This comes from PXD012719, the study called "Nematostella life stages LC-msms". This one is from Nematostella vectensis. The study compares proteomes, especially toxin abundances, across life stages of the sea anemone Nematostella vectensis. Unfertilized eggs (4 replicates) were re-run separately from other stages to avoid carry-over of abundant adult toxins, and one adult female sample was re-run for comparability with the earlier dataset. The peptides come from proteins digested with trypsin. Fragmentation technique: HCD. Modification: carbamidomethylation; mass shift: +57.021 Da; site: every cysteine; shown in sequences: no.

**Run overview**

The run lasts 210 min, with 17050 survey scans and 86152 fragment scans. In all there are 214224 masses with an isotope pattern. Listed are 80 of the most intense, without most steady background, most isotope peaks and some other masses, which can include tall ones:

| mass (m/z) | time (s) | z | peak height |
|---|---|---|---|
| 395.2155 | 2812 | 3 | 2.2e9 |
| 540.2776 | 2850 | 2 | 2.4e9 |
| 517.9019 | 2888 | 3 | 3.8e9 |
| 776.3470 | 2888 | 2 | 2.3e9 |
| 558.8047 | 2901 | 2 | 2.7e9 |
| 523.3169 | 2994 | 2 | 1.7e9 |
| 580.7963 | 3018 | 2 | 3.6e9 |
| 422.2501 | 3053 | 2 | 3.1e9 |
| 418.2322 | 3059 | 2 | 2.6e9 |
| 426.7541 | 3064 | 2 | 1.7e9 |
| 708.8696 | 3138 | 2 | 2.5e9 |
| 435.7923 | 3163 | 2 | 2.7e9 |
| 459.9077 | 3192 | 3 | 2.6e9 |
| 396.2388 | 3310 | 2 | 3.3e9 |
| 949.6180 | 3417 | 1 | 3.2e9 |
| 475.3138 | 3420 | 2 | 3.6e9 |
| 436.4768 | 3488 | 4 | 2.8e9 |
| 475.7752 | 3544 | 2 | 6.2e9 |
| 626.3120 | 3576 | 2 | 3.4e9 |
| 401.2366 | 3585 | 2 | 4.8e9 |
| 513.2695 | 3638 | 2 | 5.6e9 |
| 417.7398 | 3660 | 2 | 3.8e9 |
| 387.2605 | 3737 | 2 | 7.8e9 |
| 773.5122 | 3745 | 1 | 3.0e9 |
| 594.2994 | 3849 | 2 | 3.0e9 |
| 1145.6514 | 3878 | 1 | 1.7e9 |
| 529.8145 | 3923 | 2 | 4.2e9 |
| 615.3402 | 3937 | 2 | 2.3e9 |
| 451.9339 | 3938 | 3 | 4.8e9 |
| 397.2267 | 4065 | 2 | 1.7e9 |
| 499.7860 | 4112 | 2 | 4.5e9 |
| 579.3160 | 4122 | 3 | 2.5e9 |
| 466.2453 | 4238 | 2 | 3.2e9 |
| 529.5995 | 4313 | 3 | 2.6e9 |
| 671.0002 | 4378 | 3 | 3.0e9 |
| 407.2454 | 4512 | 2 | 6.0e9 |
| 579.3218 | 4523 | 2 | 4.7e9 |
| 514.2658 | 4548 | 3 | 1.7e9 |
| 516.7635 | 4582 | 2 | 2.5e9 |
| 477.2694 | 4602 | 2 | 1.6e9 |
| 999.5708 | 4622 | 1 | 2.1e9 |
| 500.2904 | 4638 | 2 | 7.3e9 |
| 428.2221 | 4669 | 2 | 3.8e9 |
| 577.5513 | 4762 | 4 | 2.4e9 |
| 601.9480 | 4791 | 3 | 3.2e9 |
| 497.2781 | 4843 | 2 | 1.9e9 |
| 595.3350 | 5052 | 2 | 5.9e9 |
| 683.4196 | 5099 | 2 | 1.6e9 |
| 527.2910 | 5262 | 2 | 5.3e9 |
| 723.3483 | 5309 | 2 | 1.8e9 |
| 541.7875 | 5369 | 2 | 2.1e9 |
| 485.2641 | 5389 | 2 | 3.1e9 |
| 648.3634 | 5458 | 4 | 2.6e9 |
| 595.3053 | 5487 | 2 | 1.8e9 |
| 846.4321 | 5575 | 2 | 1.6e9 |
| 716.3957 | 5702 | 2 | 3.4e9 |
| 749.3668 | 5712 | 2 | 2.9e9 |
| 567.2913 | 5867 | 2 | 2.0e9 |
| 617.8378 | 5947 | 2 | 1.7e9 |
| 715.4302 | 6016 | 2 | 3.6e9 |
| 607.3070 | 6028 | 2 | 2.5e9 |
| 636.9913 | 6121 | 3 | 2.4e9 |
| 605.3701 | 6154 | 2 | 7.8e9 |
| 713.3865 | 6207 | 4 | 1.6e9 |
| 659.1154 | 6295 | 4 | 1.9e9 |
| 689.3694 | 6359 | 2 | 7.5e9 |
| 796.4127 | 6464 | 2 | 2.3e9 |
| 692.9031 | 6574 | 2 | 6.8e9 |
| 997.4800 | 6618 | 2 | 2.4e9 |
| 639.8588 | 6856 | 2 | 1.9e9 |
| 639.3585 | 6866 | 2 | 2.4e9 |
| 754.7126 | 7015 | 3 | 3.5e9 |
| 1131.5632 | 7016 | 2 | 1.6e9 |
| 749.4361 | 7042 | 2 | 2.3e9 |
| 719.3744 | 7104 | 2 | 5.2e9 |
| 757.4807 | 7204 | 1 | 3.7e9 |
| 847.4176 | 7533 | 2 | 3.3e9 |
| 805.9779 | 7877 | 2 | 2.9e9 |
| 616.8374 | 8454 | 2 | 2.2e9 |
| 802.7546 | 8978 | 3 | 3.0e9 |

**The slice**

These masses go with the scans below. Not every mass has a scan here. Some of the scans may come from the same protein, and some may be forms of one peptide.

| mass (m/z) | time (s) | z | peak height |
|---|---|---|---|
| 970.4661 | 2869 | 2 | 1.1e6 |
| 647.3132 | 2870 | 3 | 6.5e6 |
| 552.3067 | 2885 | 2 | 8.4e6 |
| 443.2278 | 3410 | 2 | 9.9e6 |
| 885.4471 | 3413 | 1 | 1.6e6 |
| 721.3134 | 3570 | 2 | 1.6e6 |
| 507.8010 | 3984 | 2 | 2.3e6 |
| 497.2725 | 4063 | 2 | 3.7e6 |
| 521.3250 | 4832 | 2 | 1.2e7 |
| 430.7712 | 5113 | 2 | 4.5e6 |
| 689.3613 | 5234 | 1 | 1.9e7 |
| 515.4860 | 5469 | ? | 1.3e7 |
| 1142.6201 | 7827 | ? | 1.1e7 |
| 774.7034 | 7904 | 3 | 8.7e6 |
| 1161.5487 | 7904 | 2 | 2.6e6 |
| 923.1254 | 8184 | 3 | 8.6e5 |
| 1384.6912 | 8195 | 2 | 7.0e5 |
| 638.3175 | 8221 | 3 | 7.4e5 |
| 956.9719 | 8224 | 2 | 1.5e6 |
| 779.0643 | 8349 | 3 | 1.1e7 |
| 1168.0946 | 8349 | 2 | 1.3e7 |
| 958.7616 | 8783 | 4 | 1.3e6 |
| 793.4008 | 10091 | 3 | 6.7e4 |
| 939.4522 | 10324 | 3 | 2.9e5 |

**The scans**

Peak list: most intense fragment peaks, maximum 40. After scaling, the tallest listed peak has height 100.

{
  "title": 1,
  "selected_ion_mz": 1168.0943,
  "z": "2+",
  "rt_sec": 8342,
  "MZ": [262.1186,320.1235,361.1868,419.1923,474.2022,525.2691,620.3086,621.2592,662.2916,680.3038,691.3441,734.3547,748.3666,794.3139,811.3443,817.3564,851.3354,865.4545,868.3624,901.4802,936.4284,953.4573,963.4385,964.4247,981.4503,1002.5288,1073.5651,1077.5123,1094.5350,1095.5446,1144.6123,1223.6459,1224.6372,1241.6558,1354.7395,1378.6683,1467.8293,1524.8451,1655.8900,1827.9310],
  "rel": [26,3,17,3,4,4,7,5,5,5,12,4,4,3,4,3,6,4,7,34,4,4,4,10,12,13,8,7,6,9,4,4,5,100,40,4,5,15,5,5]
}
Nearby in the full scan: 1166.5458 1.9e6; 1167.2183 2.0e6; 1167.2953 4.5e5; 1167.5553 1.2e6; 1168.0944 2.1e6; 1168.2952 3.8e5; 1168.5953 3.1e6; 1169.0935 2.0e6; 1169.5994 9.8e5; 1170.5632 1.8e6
Best hit: FNVFGDMGILPAATPIANEMVK (confidence 0.99)
Annotation: 1241.66 -> y12 | 1354.74 -> y13 | 901.48 -> y8 | 262.12 -> b2 | 361.19 -> b3 | 1524.85 -> y15 | 1002.53 -> y9 | 981.45 -> b9 | 691.34 -> y6 | 964.42 -> b9-NH3 | 1073.57 -> y10 | 868.36 -> b8 | 620.31 -> y5 | 1077.51 -> b10-NH3 | 1094.54 -> b10 | 851.34 -> b8-NH3 | 1224.64 -> y12-NH3 | 680.30 -> b6 | 1827.93 -> y18 | 1467.83 -> y14 | 1655.89 -> y16 | 662.29 -> b6-H2O | 811.34 -> b7 | 1223.65 -> y12-H2O | 963.44 -> b9-H2O | 474.20 -> int(NEMV) | 953.46 -> a9 | 1144.61 -> y11 | 525.27 -> int(PIANE) | 320.12 -> int(FGD) | 794.31 -> b7-NH3 | 419.19 -> int(VFGD)

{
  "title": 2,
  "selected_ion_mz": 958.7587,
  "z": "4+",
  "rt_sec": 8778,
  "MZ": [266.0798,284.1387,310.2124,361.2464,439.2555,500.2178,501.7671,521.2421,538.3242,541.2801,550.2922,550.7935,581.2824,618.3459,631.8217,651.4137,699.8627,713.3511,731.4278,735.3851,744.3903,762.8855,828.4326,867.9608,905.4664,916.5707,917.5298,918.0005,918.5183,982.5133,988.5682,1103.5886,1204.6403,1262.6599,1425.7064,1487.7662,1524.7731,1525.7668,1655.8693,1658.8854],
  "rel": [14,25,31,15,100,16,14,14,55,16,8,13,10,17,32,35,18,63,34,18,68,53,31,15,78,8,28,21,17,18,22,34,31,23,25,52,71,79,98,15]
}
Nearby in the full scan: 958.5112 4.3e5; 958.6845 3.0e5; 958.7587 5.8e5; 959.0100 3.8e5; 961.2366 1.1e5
Best hit: CIVAHPINPPYYVPLVEVIPAPWTDASVIEQTIK via the M+2 peak (confidence 0.99)
Annotation: 439.26 -> int(PLVE) | 1655.87 -> y15 | 1525.77 -> b13 M+1 | 905.47 -> b8 | 1524.77 -> b13 | 744.39 -> y13²⁺ | 713.35 -> b12²⁺ | 538.32 -> int(PLVEV) | 762.89 -> b13²⁺ | 1487.77 -> y13 | 731.43 -> y6 | 1103.59 -> y10 | 631.82 -> b11²⁺ | 828.43 -> y15²⁺ | 1204.64 -> y11 | 310.21 -> int(VPL) | 917.53 -> y8 | 1425.71 -> b12 | 284.14 -> int(PW) | 1262.66 -> b11 | 988.57 -> y9 | 735.39 -> y13-H2O²⁺ | 618.35 -> y5 | 541.28 -> b10-H2O²⁺ | 500.22 -> int(PWTD) | 867.96 -> b15²⁺ | 361.25 -> y3 | 521.24 -> int(PPYY) | 501.77 -> b9²⁺ | 550.79 -> b10²⁺ M+1 | 581.28 -> b5 | 550.29 -> b10²⁺

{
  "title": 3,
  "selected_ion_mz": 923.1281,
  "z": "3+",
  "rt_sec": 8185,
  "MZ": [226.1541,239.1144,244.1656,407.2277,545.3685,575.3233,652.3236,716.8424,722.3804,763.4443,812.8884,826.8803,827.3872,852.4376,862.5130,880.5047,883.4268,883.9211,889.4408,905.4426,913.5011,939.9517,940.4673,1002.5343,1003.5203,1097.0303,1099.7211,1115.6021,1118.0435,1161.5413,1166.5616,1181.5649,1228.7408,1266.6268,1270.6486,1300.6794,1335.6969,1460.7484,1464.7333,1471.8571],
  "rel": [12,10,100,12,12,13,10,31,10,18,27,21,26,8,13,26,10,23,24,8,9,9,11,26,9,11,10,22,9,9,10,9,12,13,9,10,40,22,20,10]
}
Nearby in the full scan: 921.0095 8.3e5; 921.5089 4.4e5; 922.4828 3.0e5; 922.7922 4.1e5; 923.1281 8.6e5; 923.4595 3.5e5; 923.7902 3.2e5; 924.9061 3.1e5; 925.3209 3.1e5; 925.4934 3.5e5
Best hit: LGFKEFLDDTHEGYIITSFFYPK (confidence 0.99)
Annotation: 244.17 -> y2 | 1335.70 -> y11 | 716.84 -> b12²⁺ | 1002.53 -> y8 | 827.39 -> b14²⁺ M+1 | 889.44 -> y7 | 1115.60 -> y9 | 826.88 -> b14²⁺ | 1464.73 -> y12 | 575.32 -> b5 | 407.23 -> y3 | 226.15 -> y2-H2O | 1097.03 -> y18²⁺ | 652.32 -> b11²⁺ | 1166.56 -> b10 | 883.43 -> b15²⁺ | 239.11 -> int(TH) | 722.38 -> b6 | 1161.54 -> y19²⁺ | 939.95 -> b16²⁺

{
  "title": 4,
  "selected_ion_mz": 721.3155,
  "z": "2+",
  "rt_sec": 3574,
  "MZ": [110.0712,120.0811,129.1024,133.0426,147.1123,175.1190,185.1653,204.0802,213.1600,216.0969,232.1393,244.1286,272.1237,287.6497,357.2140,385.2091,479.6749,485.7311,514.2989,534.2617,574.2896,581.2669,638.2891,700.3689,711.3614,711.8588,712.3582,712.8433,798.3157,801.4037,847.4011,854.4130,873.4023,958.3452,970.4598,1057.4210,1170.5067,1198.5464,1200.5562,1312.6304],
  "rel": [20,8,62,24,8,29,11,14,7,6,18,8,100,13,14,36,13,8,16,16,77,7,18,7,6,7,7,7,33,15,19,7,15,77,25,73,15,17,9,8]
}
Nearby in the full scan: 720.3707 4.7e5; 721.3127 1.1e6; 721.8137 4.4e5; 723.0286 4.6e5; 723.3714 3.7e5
Best hit: GDVIVCCGGYEGR (confidence 0.99)
Annotation: 272.12 -> b3 | 958.35 -> y8 | 1057.42 -> y9 | 385.21 -> b4 | 798.32 -> y7 | 175.12 -> y1 | 133.04 -> C(cam) immonium | 232.14 -> y2 | 638.29 -> y6 | 1170.51 -> y10 | 357.21 -> a4 | 479.67 -> y8²⁺ | 185.17 -> int(VI-CO) | 244.13 -> a3 | 213.16 -> int(VI) | 581.27 -> y5

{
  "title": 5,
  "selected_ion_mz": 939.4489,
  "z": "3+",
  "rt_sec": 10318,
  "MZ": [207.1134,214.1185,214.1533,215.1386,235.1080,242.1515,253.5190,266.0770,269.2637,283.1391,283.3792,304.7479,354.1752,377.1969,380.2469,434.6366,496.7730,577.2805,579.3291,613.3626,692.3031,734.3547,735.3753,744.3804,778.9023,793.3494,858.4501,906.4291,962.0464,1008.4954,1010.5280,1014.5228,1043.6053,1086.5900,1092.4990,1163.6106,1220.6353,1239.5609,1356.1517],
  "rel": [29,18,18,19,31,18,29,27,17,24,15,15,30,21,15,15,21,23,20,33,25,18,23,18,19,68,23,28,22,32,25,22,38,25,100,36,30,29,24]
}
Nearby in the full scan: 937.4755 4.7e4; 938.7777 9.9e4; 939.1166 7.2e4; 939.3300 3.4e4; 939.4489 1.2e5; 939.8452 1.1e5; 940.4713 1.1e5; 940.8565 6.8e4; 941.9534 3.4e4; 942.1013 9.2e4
Best hit: SFYTASLIYDTLAQFGELTDEAAMR via the M+3 peak (confidence 0.80); alternatively SFYTASLIYDTLAQ(+0.98)FGELTDEAAMR via the M+2 peak (confidence 0.10)
Annotation, assuming the first: 1092.50 -> y10 | 793.35 -> y7 | 235.11 -> b2 | 207.11 -> a2 | 1239.56 -> y11 | 906.43 -> y8 | 692.30 -> y6 | 577.28 -> y5 | 377.20 -> y3

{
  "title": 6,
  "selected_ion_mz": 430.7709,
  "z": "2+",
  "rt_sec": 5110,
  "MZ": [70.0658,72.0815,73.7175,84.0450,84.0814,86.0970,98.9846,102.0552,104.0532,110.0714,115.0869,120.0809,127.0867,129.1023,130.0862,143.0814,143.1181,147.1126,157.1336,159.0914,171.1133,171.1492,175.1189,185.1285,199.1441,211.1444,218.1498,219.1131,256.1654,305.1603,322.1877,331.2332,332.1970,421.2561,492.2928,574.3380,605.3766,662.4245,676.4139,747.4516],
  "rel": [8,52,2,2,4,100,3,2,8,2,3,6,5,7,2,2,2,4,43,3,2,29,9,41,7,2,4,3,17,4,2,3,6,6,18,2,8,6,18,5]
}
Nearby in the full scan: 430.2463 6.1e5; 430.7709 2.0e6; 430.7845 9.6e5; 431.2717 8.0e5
Best hit: LAALAVFR (confidence 0.99)
Annotation: 86.10 -> L/I immonium | 72.08 -> V immonium | 157.13 -> a2 | 185.13 -> b2 | 492.29 -> y4 | 676.41 -> y6 | 256.17 -> b3 | 175.12 -> y1 | 605.38 -> y5 | 120.08 -> F immonium | 421.26 -> y3 | 747.45 -> y7 | 305.16 -> y2-NH3 | 115.09 -> int(AA-CO) | 322.19 -> y2 | 143.12 -> int(AV-CO) | 171.11 -> int(AV) | 143.08 -> int(AA)

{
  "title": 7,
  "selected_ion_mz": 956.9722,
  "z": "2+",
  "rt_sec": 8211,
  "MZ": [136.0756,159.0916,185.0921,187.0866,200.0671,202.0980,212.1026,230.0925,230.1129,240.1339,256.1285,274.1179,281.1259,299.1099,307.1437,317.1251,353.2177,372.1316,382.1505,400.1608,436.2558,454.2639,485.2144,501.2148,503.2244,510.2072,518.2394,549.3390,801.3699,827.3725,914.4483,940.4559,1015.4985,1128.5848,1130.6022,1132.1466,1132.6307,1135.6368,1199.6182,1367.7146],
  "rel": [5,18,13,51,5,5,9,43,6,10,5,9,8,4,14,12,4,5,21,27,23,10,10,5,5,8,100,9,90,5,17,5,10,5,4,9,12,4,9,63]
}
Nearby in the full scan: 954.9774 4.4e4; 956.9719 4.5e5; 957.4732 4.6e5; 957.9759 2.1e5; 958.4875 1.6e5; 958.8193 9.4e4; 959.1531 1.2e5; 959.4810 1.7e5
Best hit: (+43.01)-WSTQPAALTLPWPNCK (confidence 0.85)
Annotation: 518.24 -> y4 | 801.37 -> y6 | 1367.71 -> y12 | 230.09 -> b1 | 400.16 -> b3-H2O | 159.09 -> W immonium | 914.45 -> y7 | 307.14 -> y2 | 317.13 -> b2 | 1015.50 -> y8 | 240.13 -> int(PAA) | 454.26 -> int(PAALT) | 212.10 -> int(PN) | 1199.62 -> y10 | 230.11 -> int(TQ) | 202.10 -> a1 | 501.21 -> y4-NH3 | 1128.58 -> y9 | 372.13 -> int(PNC) | 299.11 -> b2-H2O | 353.22 -> int(PAAL)

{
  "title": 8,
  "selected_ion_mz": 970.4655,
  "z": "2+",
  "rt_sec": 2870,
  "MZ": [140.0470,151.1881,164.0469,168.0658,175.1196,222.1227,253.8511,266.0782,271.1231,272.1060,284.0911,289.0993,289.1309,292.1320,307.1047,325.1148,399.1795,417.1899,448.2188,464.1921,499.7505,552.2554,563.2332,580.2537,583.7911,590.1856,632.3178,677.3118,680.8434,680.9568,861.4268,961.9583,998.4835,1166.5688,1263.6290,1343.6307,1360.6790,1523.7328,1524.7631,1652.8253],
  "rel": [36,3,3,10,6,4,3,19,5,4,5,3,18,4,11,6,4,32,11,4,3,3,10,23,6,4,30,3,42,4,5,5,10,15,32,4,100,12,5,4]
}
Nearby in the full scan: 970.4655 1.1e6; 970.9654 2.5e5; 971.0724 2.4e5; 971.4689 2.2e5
Best hit: CKQYPPPAHGQIVCER (confidence 0.99)
Annotation: 1360.68 -> y12 | 680.84 -> y12²⁺ | 417.19 -> b3 | 1263.63 -> y11 | 632.32 -> y11²⁺ | 580.25 -> b4 | 289.13 -> b2 | 1166.57 -> y10 | 1523.73 -> y13 | 998.48 -> y8 | 563.23 -> b4-NH3 | 583.79 -> y10²⁺ | 175.12 -> y1 | 271.12 -> b2-H2O | 861.43 -> y7 | 961.96 -> parent-NH3²⁺ | 399.18 -> b3-H2O | 464.19 -> y3 | 272.11 -> b2-NH3 | 499.75 -> y8²⁺ | 677.31 -> b5

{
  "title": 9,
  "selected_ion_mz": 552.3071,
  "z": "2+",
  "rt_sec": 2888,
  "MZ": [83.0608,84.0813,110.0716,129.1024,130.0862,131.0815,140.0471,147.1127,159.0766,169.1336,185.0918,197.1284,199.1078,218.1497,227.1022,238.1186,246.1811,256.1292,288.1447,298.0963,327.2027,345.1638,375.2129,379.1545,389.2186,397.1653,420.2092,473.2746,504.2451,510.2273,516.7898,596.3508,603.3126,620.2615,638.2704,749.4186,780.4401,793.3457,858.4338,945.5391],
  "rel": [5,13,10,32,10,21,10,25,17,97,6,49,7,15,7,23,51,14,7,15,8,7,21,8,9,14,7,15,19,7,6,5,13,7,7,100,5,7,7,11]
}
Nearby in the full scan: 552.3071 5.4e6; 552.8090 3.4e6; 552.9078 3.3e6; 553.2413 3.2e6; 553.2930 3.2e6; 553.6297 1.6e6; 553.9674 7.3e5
Best hit: ASPVPYKDVK (confidence 0.99)
Annotation: 749.42 -> y6 | 169.13 -> int(PV-CO) | 246.18 -> y2 | 197.13 -> int(PV) | 129.10 -> y1-H2O | 147.11 -> y1 | 238.12 -> b3-H2O | 131.08 -> a2 | 375.21 -> y6²⁺ | 504.25 -> int(PYKD) | 159.08 -> b2 | 473.27 -> y8²⁺ | 256.13 -> b3 | 84.08 -> K-NH3 immonium | 603.31 -> int(PYKDV) | 945.54 -> y8 | 130.09 -> y1-NH3 | 389.22 -> int(PYK) | 858.43 -> b8 | 516.79 -> y9²⁺ | 185.09 -> int(SP)
Further peaks fit a co-eluting peptide: HCVPGSPENCVSDAK [z=3] - 218.15 -> y2 | 298.10 -> b2 | 397.17 -> b3 | 420.21 -> y4 | 638.27 -> b6 | 793.35 -> y7

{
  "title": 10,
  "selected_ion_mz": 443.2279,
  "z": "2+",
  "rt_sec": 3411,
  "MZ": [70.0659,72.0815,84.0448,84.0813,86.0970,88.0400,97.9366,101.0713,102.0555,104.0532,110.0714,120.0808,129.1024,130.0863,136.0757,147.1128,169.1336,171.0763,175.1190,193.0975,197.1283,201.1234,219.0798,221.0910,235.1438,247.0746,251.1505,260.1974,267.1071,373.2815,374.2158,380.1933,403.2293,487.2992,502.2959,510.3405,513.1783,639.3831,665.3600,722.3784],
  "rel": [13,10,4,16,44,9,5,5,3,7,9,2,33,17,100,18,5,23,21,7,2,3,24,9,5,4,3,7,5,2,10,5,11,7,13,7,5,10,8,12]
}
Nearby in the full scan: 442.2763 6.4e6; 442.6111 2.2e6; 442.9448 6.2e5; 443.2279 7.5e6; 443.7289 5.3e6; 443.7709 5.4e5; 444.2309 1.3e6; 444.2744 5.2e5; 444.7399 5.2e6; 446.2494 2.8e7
Best hit: DMEHLLK (confidence 0.99)
Annotation: 86.10 -> L/I immonium | 129.10 -> y1-H2O | 219.08 -> a2 | 147.11 -> y1 | 130.09 -> y1-NH3 | 84.08 -> K-NH3 immonium | 639.38 -> y5 | 88.04 -> a1 | 110.07 -> H immonium | 260.20 -> y2 | 104.05 -> M immonium | 510.34 -> y4 | 380.19 -> int(EHL) | 513.18 -> b4 | 247.07 -> b2 | 84.04 -> E-H2O immonium | 102.06 -> E immonium | 373.28 -> y3

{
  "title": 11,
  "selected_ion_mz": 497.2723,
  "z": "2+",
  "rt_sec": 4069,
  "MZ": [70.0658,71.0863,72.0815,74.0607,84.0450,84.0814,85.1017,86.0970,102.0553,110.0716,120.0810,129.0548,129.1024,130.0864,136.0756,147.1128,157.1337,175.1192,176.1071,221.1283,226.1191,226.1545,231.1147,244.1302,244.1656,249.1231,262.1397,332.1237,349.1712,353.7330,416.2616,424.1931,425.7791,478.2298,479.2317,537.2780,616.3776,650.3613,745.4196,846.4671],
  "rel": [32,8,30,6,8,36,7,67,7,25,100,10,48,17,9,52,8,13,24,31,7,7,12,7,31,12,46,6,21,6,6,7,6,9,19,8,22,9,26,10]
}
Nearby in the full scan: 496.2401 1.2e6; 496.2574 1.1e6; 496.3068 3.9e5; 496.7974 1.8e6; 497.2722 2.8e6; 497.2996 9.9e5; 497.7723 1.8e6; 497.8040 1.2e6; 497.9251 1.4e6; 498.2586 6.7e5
Best hit: FTESLQLR (confidence 0.99)
Annotation: 120.08 -> F immonium | 86.10 -> L/I immonium | 221.13 -> a2 | 745.42 -> y6 | 616.38 -> y5 | 175.12 -> y1 | 249.12 -> b2 | 231.11 -> b2-H2O | 846.47 -> y7 | 84.05 -> E-H2O immonium | 102.06 -> E immonium | 416.26 -> y3 | 74.06 -> T immonium

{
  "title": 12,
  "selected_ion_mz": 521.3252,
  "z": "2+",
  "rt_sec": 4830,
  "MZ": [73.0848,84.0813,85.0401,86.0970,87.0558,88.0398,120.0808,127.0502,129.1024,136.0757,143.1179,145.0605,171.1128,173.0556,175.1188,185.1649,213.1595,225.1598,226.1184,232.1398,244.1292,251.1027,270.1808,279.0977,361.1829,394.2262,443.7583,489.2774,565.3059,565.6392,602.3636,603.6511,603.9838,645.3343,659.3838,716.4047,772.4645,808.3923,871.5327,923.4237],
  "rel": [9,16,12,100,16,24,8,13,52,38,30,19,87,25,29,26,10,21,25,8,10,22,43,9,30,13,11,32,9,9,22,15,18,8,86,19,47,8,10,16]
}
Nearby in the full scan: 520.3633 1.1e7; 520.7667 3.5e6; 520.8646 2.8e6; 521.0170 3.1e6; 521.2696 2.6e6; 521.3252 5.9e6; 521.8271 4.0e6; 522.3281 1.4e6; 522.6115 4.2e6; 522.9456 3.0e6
Best hit: VAVIGSGLIGR (confidence 0.99)
Annotation: 86.10 -> L/I immonium | 171.11 -> b2 | 659.38 -> y7 | 772.46 -> y8 | 270.18 -> b3 | 143.12 -> a2 | 175.12 -> y1 | 185.16 -> int(VI-CO) | 602.36 -> y6 | 145.06 -> int(GS) | 127.05 -> int(GS-H2O) | 871.53 -> y9 | 213.16 -> int(VI) | 232.14 -> y2

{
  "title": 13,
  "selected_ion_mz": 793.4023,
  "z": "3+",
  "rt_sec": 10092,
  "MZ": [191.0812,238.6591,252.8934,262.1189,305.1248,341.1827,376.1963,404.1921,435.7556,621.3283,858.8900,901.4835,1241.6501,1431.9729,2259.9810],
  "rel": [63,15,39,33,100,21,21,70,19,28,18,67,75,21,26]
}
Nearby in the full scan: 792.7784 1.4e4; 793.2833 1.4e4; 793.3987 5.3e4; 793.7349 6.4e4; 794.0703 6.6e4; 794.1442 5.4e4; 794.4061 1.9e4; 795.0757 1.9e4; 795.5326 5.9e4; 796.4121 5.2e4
Best hit: (+43.01)-FNVFGDMGILPAATPIANEMVK (confidence 0.40)
Annotation: 305.12 -> b2 | 1241.65 -> y12 | 404.19 -> b3 | 901.48 -> y8 | 191.08 -> b1 | 621.33 -> y12²⁺ | 341.18 -> int(PAAT) | 376.20 -> a3

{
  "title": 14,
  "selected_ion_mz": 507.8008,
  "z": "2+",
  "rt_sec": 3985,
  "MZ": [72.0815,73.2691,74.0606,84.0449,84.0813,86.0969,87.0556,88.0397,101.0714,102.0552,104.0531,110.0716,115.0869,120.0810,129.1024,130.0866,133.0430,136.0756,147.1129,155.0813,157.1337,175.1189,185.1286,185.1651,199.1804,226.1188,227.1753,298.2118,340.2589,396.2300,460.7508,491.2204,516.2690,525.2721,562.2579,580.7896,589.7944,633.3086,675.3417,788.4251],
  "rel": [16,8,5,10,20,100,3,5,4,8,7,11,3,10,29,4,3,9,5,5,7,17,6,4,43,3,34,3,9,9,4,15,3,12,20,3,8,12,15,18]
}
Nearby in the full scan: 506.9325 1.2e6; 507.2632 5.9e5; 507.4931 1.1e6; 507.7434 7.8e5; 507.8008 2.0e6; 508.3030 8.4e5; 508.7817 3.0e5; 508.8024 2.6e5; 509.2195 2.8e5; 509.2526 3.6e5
Best hit: IIILAGGSDR (confidence 0.99)
Annotation: 86.10 -> L/I immonium | 199.18 -> a2 | 227.18 -> b2 | 562.26 -> y6 | 788.43 -> y8 | 175.12 -> y1 | 675.34 -> y7 | 491.22 -> y5 | 340.26 -> b3 | 157.13 -> int(LA-CO) | 185.13 -> int(LA) | 88.04 -> D immonium | 298.21 -> int(ILA)

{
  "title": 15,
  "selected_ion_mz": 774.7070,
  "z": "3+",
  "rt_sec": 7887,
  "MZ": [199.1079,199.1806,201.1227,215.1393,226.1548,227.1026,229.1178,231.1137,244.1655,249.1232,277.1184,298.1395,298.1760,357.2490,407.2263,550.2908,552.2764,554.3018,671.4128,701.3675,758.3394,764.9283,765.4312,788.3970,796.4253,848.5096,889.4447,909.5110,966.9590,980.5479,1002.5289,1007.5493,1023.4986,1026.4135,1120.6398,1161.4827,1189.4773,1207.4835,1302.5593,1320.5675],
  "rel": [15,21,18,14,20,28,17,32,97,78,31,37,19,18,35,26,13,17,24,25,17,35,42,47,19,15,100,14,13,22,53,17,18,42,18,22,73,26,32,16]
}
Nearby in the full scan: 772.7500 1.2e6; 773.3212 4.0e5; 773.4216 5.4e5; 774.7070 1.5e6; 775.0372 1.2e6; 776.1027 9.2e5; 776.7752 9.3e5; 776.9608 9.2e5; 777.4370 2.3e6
Compared with scan 3, this peptide measures about 445.26 Da lighter. The peaks in common include scan 3's y2, y3, y7 and y8. Moved by the same mass: that scan's b6 to 277.12 (b2 here).
Best hit: EFLDDTHEGYIITSFFYPK (confidence 0.99)
Annotation: 889.44 -> y7 | 244.17 -> y2 | 249.12 -> a2 | 1189.48 -> b10-H2O | 1002.53 -> y8 | 788.40 -> y6 | 1026.41 -> b9-H2O | 407.23 -> y3 | 1302.56 -> b11-H2O | 277.12 -> b2 | 1207.48 -> b10 | 701.37 -> y5 | 226.15 -> y2-H2O | 1023.50 -> y17²⁺ | 201.12 -> int(LD-CO) | 554.30 -> y4 | 229.12 -> int(LD) | 1320.57 -> b11 | 215.14 -> int(IT) | 966.96 -> y16²⁺

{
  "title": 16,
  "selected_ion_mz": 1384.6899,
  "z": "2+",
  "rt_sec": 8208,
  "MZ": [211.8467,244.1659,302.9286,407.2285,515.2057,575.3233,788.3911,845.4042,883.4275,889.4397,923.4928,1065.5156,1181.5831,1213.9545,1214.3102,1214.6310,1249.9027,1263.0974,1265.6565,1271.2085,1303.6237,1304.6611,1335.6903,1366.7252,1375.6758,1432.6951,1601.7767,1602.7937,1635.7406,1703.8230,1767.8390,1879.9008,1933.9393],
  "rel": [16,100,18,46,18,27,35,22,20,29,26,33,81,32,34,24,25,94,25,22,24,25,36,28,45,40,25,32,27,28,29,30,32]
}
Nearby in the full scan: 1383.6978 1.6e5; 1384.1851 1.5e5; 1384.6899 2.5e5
Best hit: LGFKEFLDDTHEGYIITSFFYPK via the M+1 peak (confidence 0.90)
Annotation: 244.17 -> y2 | 407.23 -> y3 | 1375.68 -> parent-NH3²⁺ | 1432.70 -> b12 | 1335.69 -> y11 | 788.39 -> y6 | 1065.52 -> b9 | 1602.79 -> y13 M+1 | 889.44 -> y7 | 1635.74 -> b14-NH3 | 575.32 -> b5 | 1601.78 -> y13 | 1303.62 -> b11 | 883.43 -> b15²⁺

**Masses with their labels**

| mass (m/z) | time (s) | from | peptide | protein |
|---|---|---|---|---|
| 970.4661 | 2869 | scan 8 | CKQYPPPAHGQIVCER | Sushi domain-containing protein (A7S1U3) |
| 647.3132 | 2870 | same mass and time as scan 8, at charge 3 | CKQYPPPAHGQIVCER | Sushi domain-containing protein (A7S1U3) |
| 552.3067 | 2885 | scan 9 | ASPVPYKDVK | Sushi domain-containing protein (A7S1U3) |
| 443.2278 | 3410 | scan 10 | DMEHLLK | Alanine--glyoxylate aminotransferase (A7SHM7) |
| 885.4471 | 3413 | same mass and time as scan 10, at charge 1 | DMEHLLK | Alanine--glyoxylate aminotransferase (A7SHM7) |
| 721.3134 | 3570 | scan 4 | GDVIVCCGGYEGR | Uncharacterized protein (A7RHG1) |
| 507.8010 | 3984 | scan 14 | IIILAGGSDR | Uncharacterized protein (A7RHG1) |
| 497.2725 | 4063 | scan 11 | FTESLQLR | Lambda-crystallin homolog (A7SBT1) |
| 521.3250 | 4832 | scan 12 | VAVIGSGLIGR | Lambda-crystallin homolog (A7SBT1) |
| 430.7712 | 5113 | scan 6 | LAALAVFR | Lambda-crystallin homolog (A7SBT1) |
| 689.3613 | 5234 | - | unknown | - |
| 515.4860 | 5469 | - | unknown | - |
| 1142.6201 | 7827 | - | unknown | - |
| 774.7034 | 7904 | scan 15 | EFLDDTHEGYIITSFFYPK | Alanine--glyoxylate aminotransferase (A7SHM7) |
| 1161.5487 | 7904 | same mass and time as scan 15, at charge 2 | EFLDDTHEGYIITSFFYPK | Alanine--glyoxylate aminotransferase (A7SHM7) |
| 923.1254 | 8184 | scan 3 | LGFKEFLDDTHEGYIITSFFYPK | Alanine--glyoxylate aminotransferase (A7SHM7) |
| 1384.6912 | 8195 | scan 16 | LGFKEFLDDTHEGYIITSFFYPK via the M+1 peak | Alanine--glyoxylate aminotransferase (A7SHM7) |
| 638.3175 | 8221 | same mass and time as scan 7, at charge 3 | (+43.01)-WSTQPAALTLPWPNCK | Sushi domain-containing protein (A7S1U3) |
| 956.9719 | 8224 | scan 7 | (+43.01)-WSTQPAALTLPWPNCK | Sushi domain-containing protein (A7S1U3) |
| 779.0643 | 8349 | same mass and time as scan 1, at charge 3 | FNVFGDMGILPAATPIANEMVK | Acid phosphatase (A7S424) |
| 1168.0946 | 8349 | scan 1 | FNVFGDMGILPAATPIANEMVK | Acid phosphatase (A7S424) |
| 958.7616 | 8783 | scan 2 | CIVAHPINPPYYVPLVEVIPAPWTDASVIEQTIK via the M+2 peak | Lambda-crystallin homolog (A7SBT1) |
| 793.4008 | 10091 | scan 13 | (+43.01)-FNVFGDMGILPAATPIANEMVK (only a guess) | Acid phosphatase (A7S424), if the peptide is right |
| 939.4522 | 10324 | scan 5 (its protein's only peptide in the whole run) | SFYTASLIYDTLAQFGELTDEAAMR via the M+3 peak (uncertain) | Vacuolar protein sorting-associated protein VTA1 homolog (A7RV00) (rests on one peptide) |

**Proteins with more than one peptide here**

- Scans 2, 6, 11 and 12: 4 peptides of Lambda-crystallin homolog (NEMVEDRAFT_v1g168735, A7SBT1). These scans cover residues 10-20, 135-142, 145-178 and 308-315 of its 322 residues.
- Scans 3, 10, 15 and 16: 3 peptides of Alanine--glyoxylate aminotransferase (NEMVEDRAFT_v1g170730, A7SHM7). These scans cover residues 334-356 and 399-405 of its 423 residues.
- Scans 4 and 14: 2 peptides of Uncharacterized protein (NEMVEDRAFT_v1g231809, A7RHG1). These scans cover residues 11-23 and 60-69 of its 299 residues.
- Scans 7, 8 and 9: 3 peptides of Sushi domain-containing protein (NEMVEDRAFT_v1g232579, A7S1U3). These scans cover residues 12-37 and 73-88 of its 97 residues.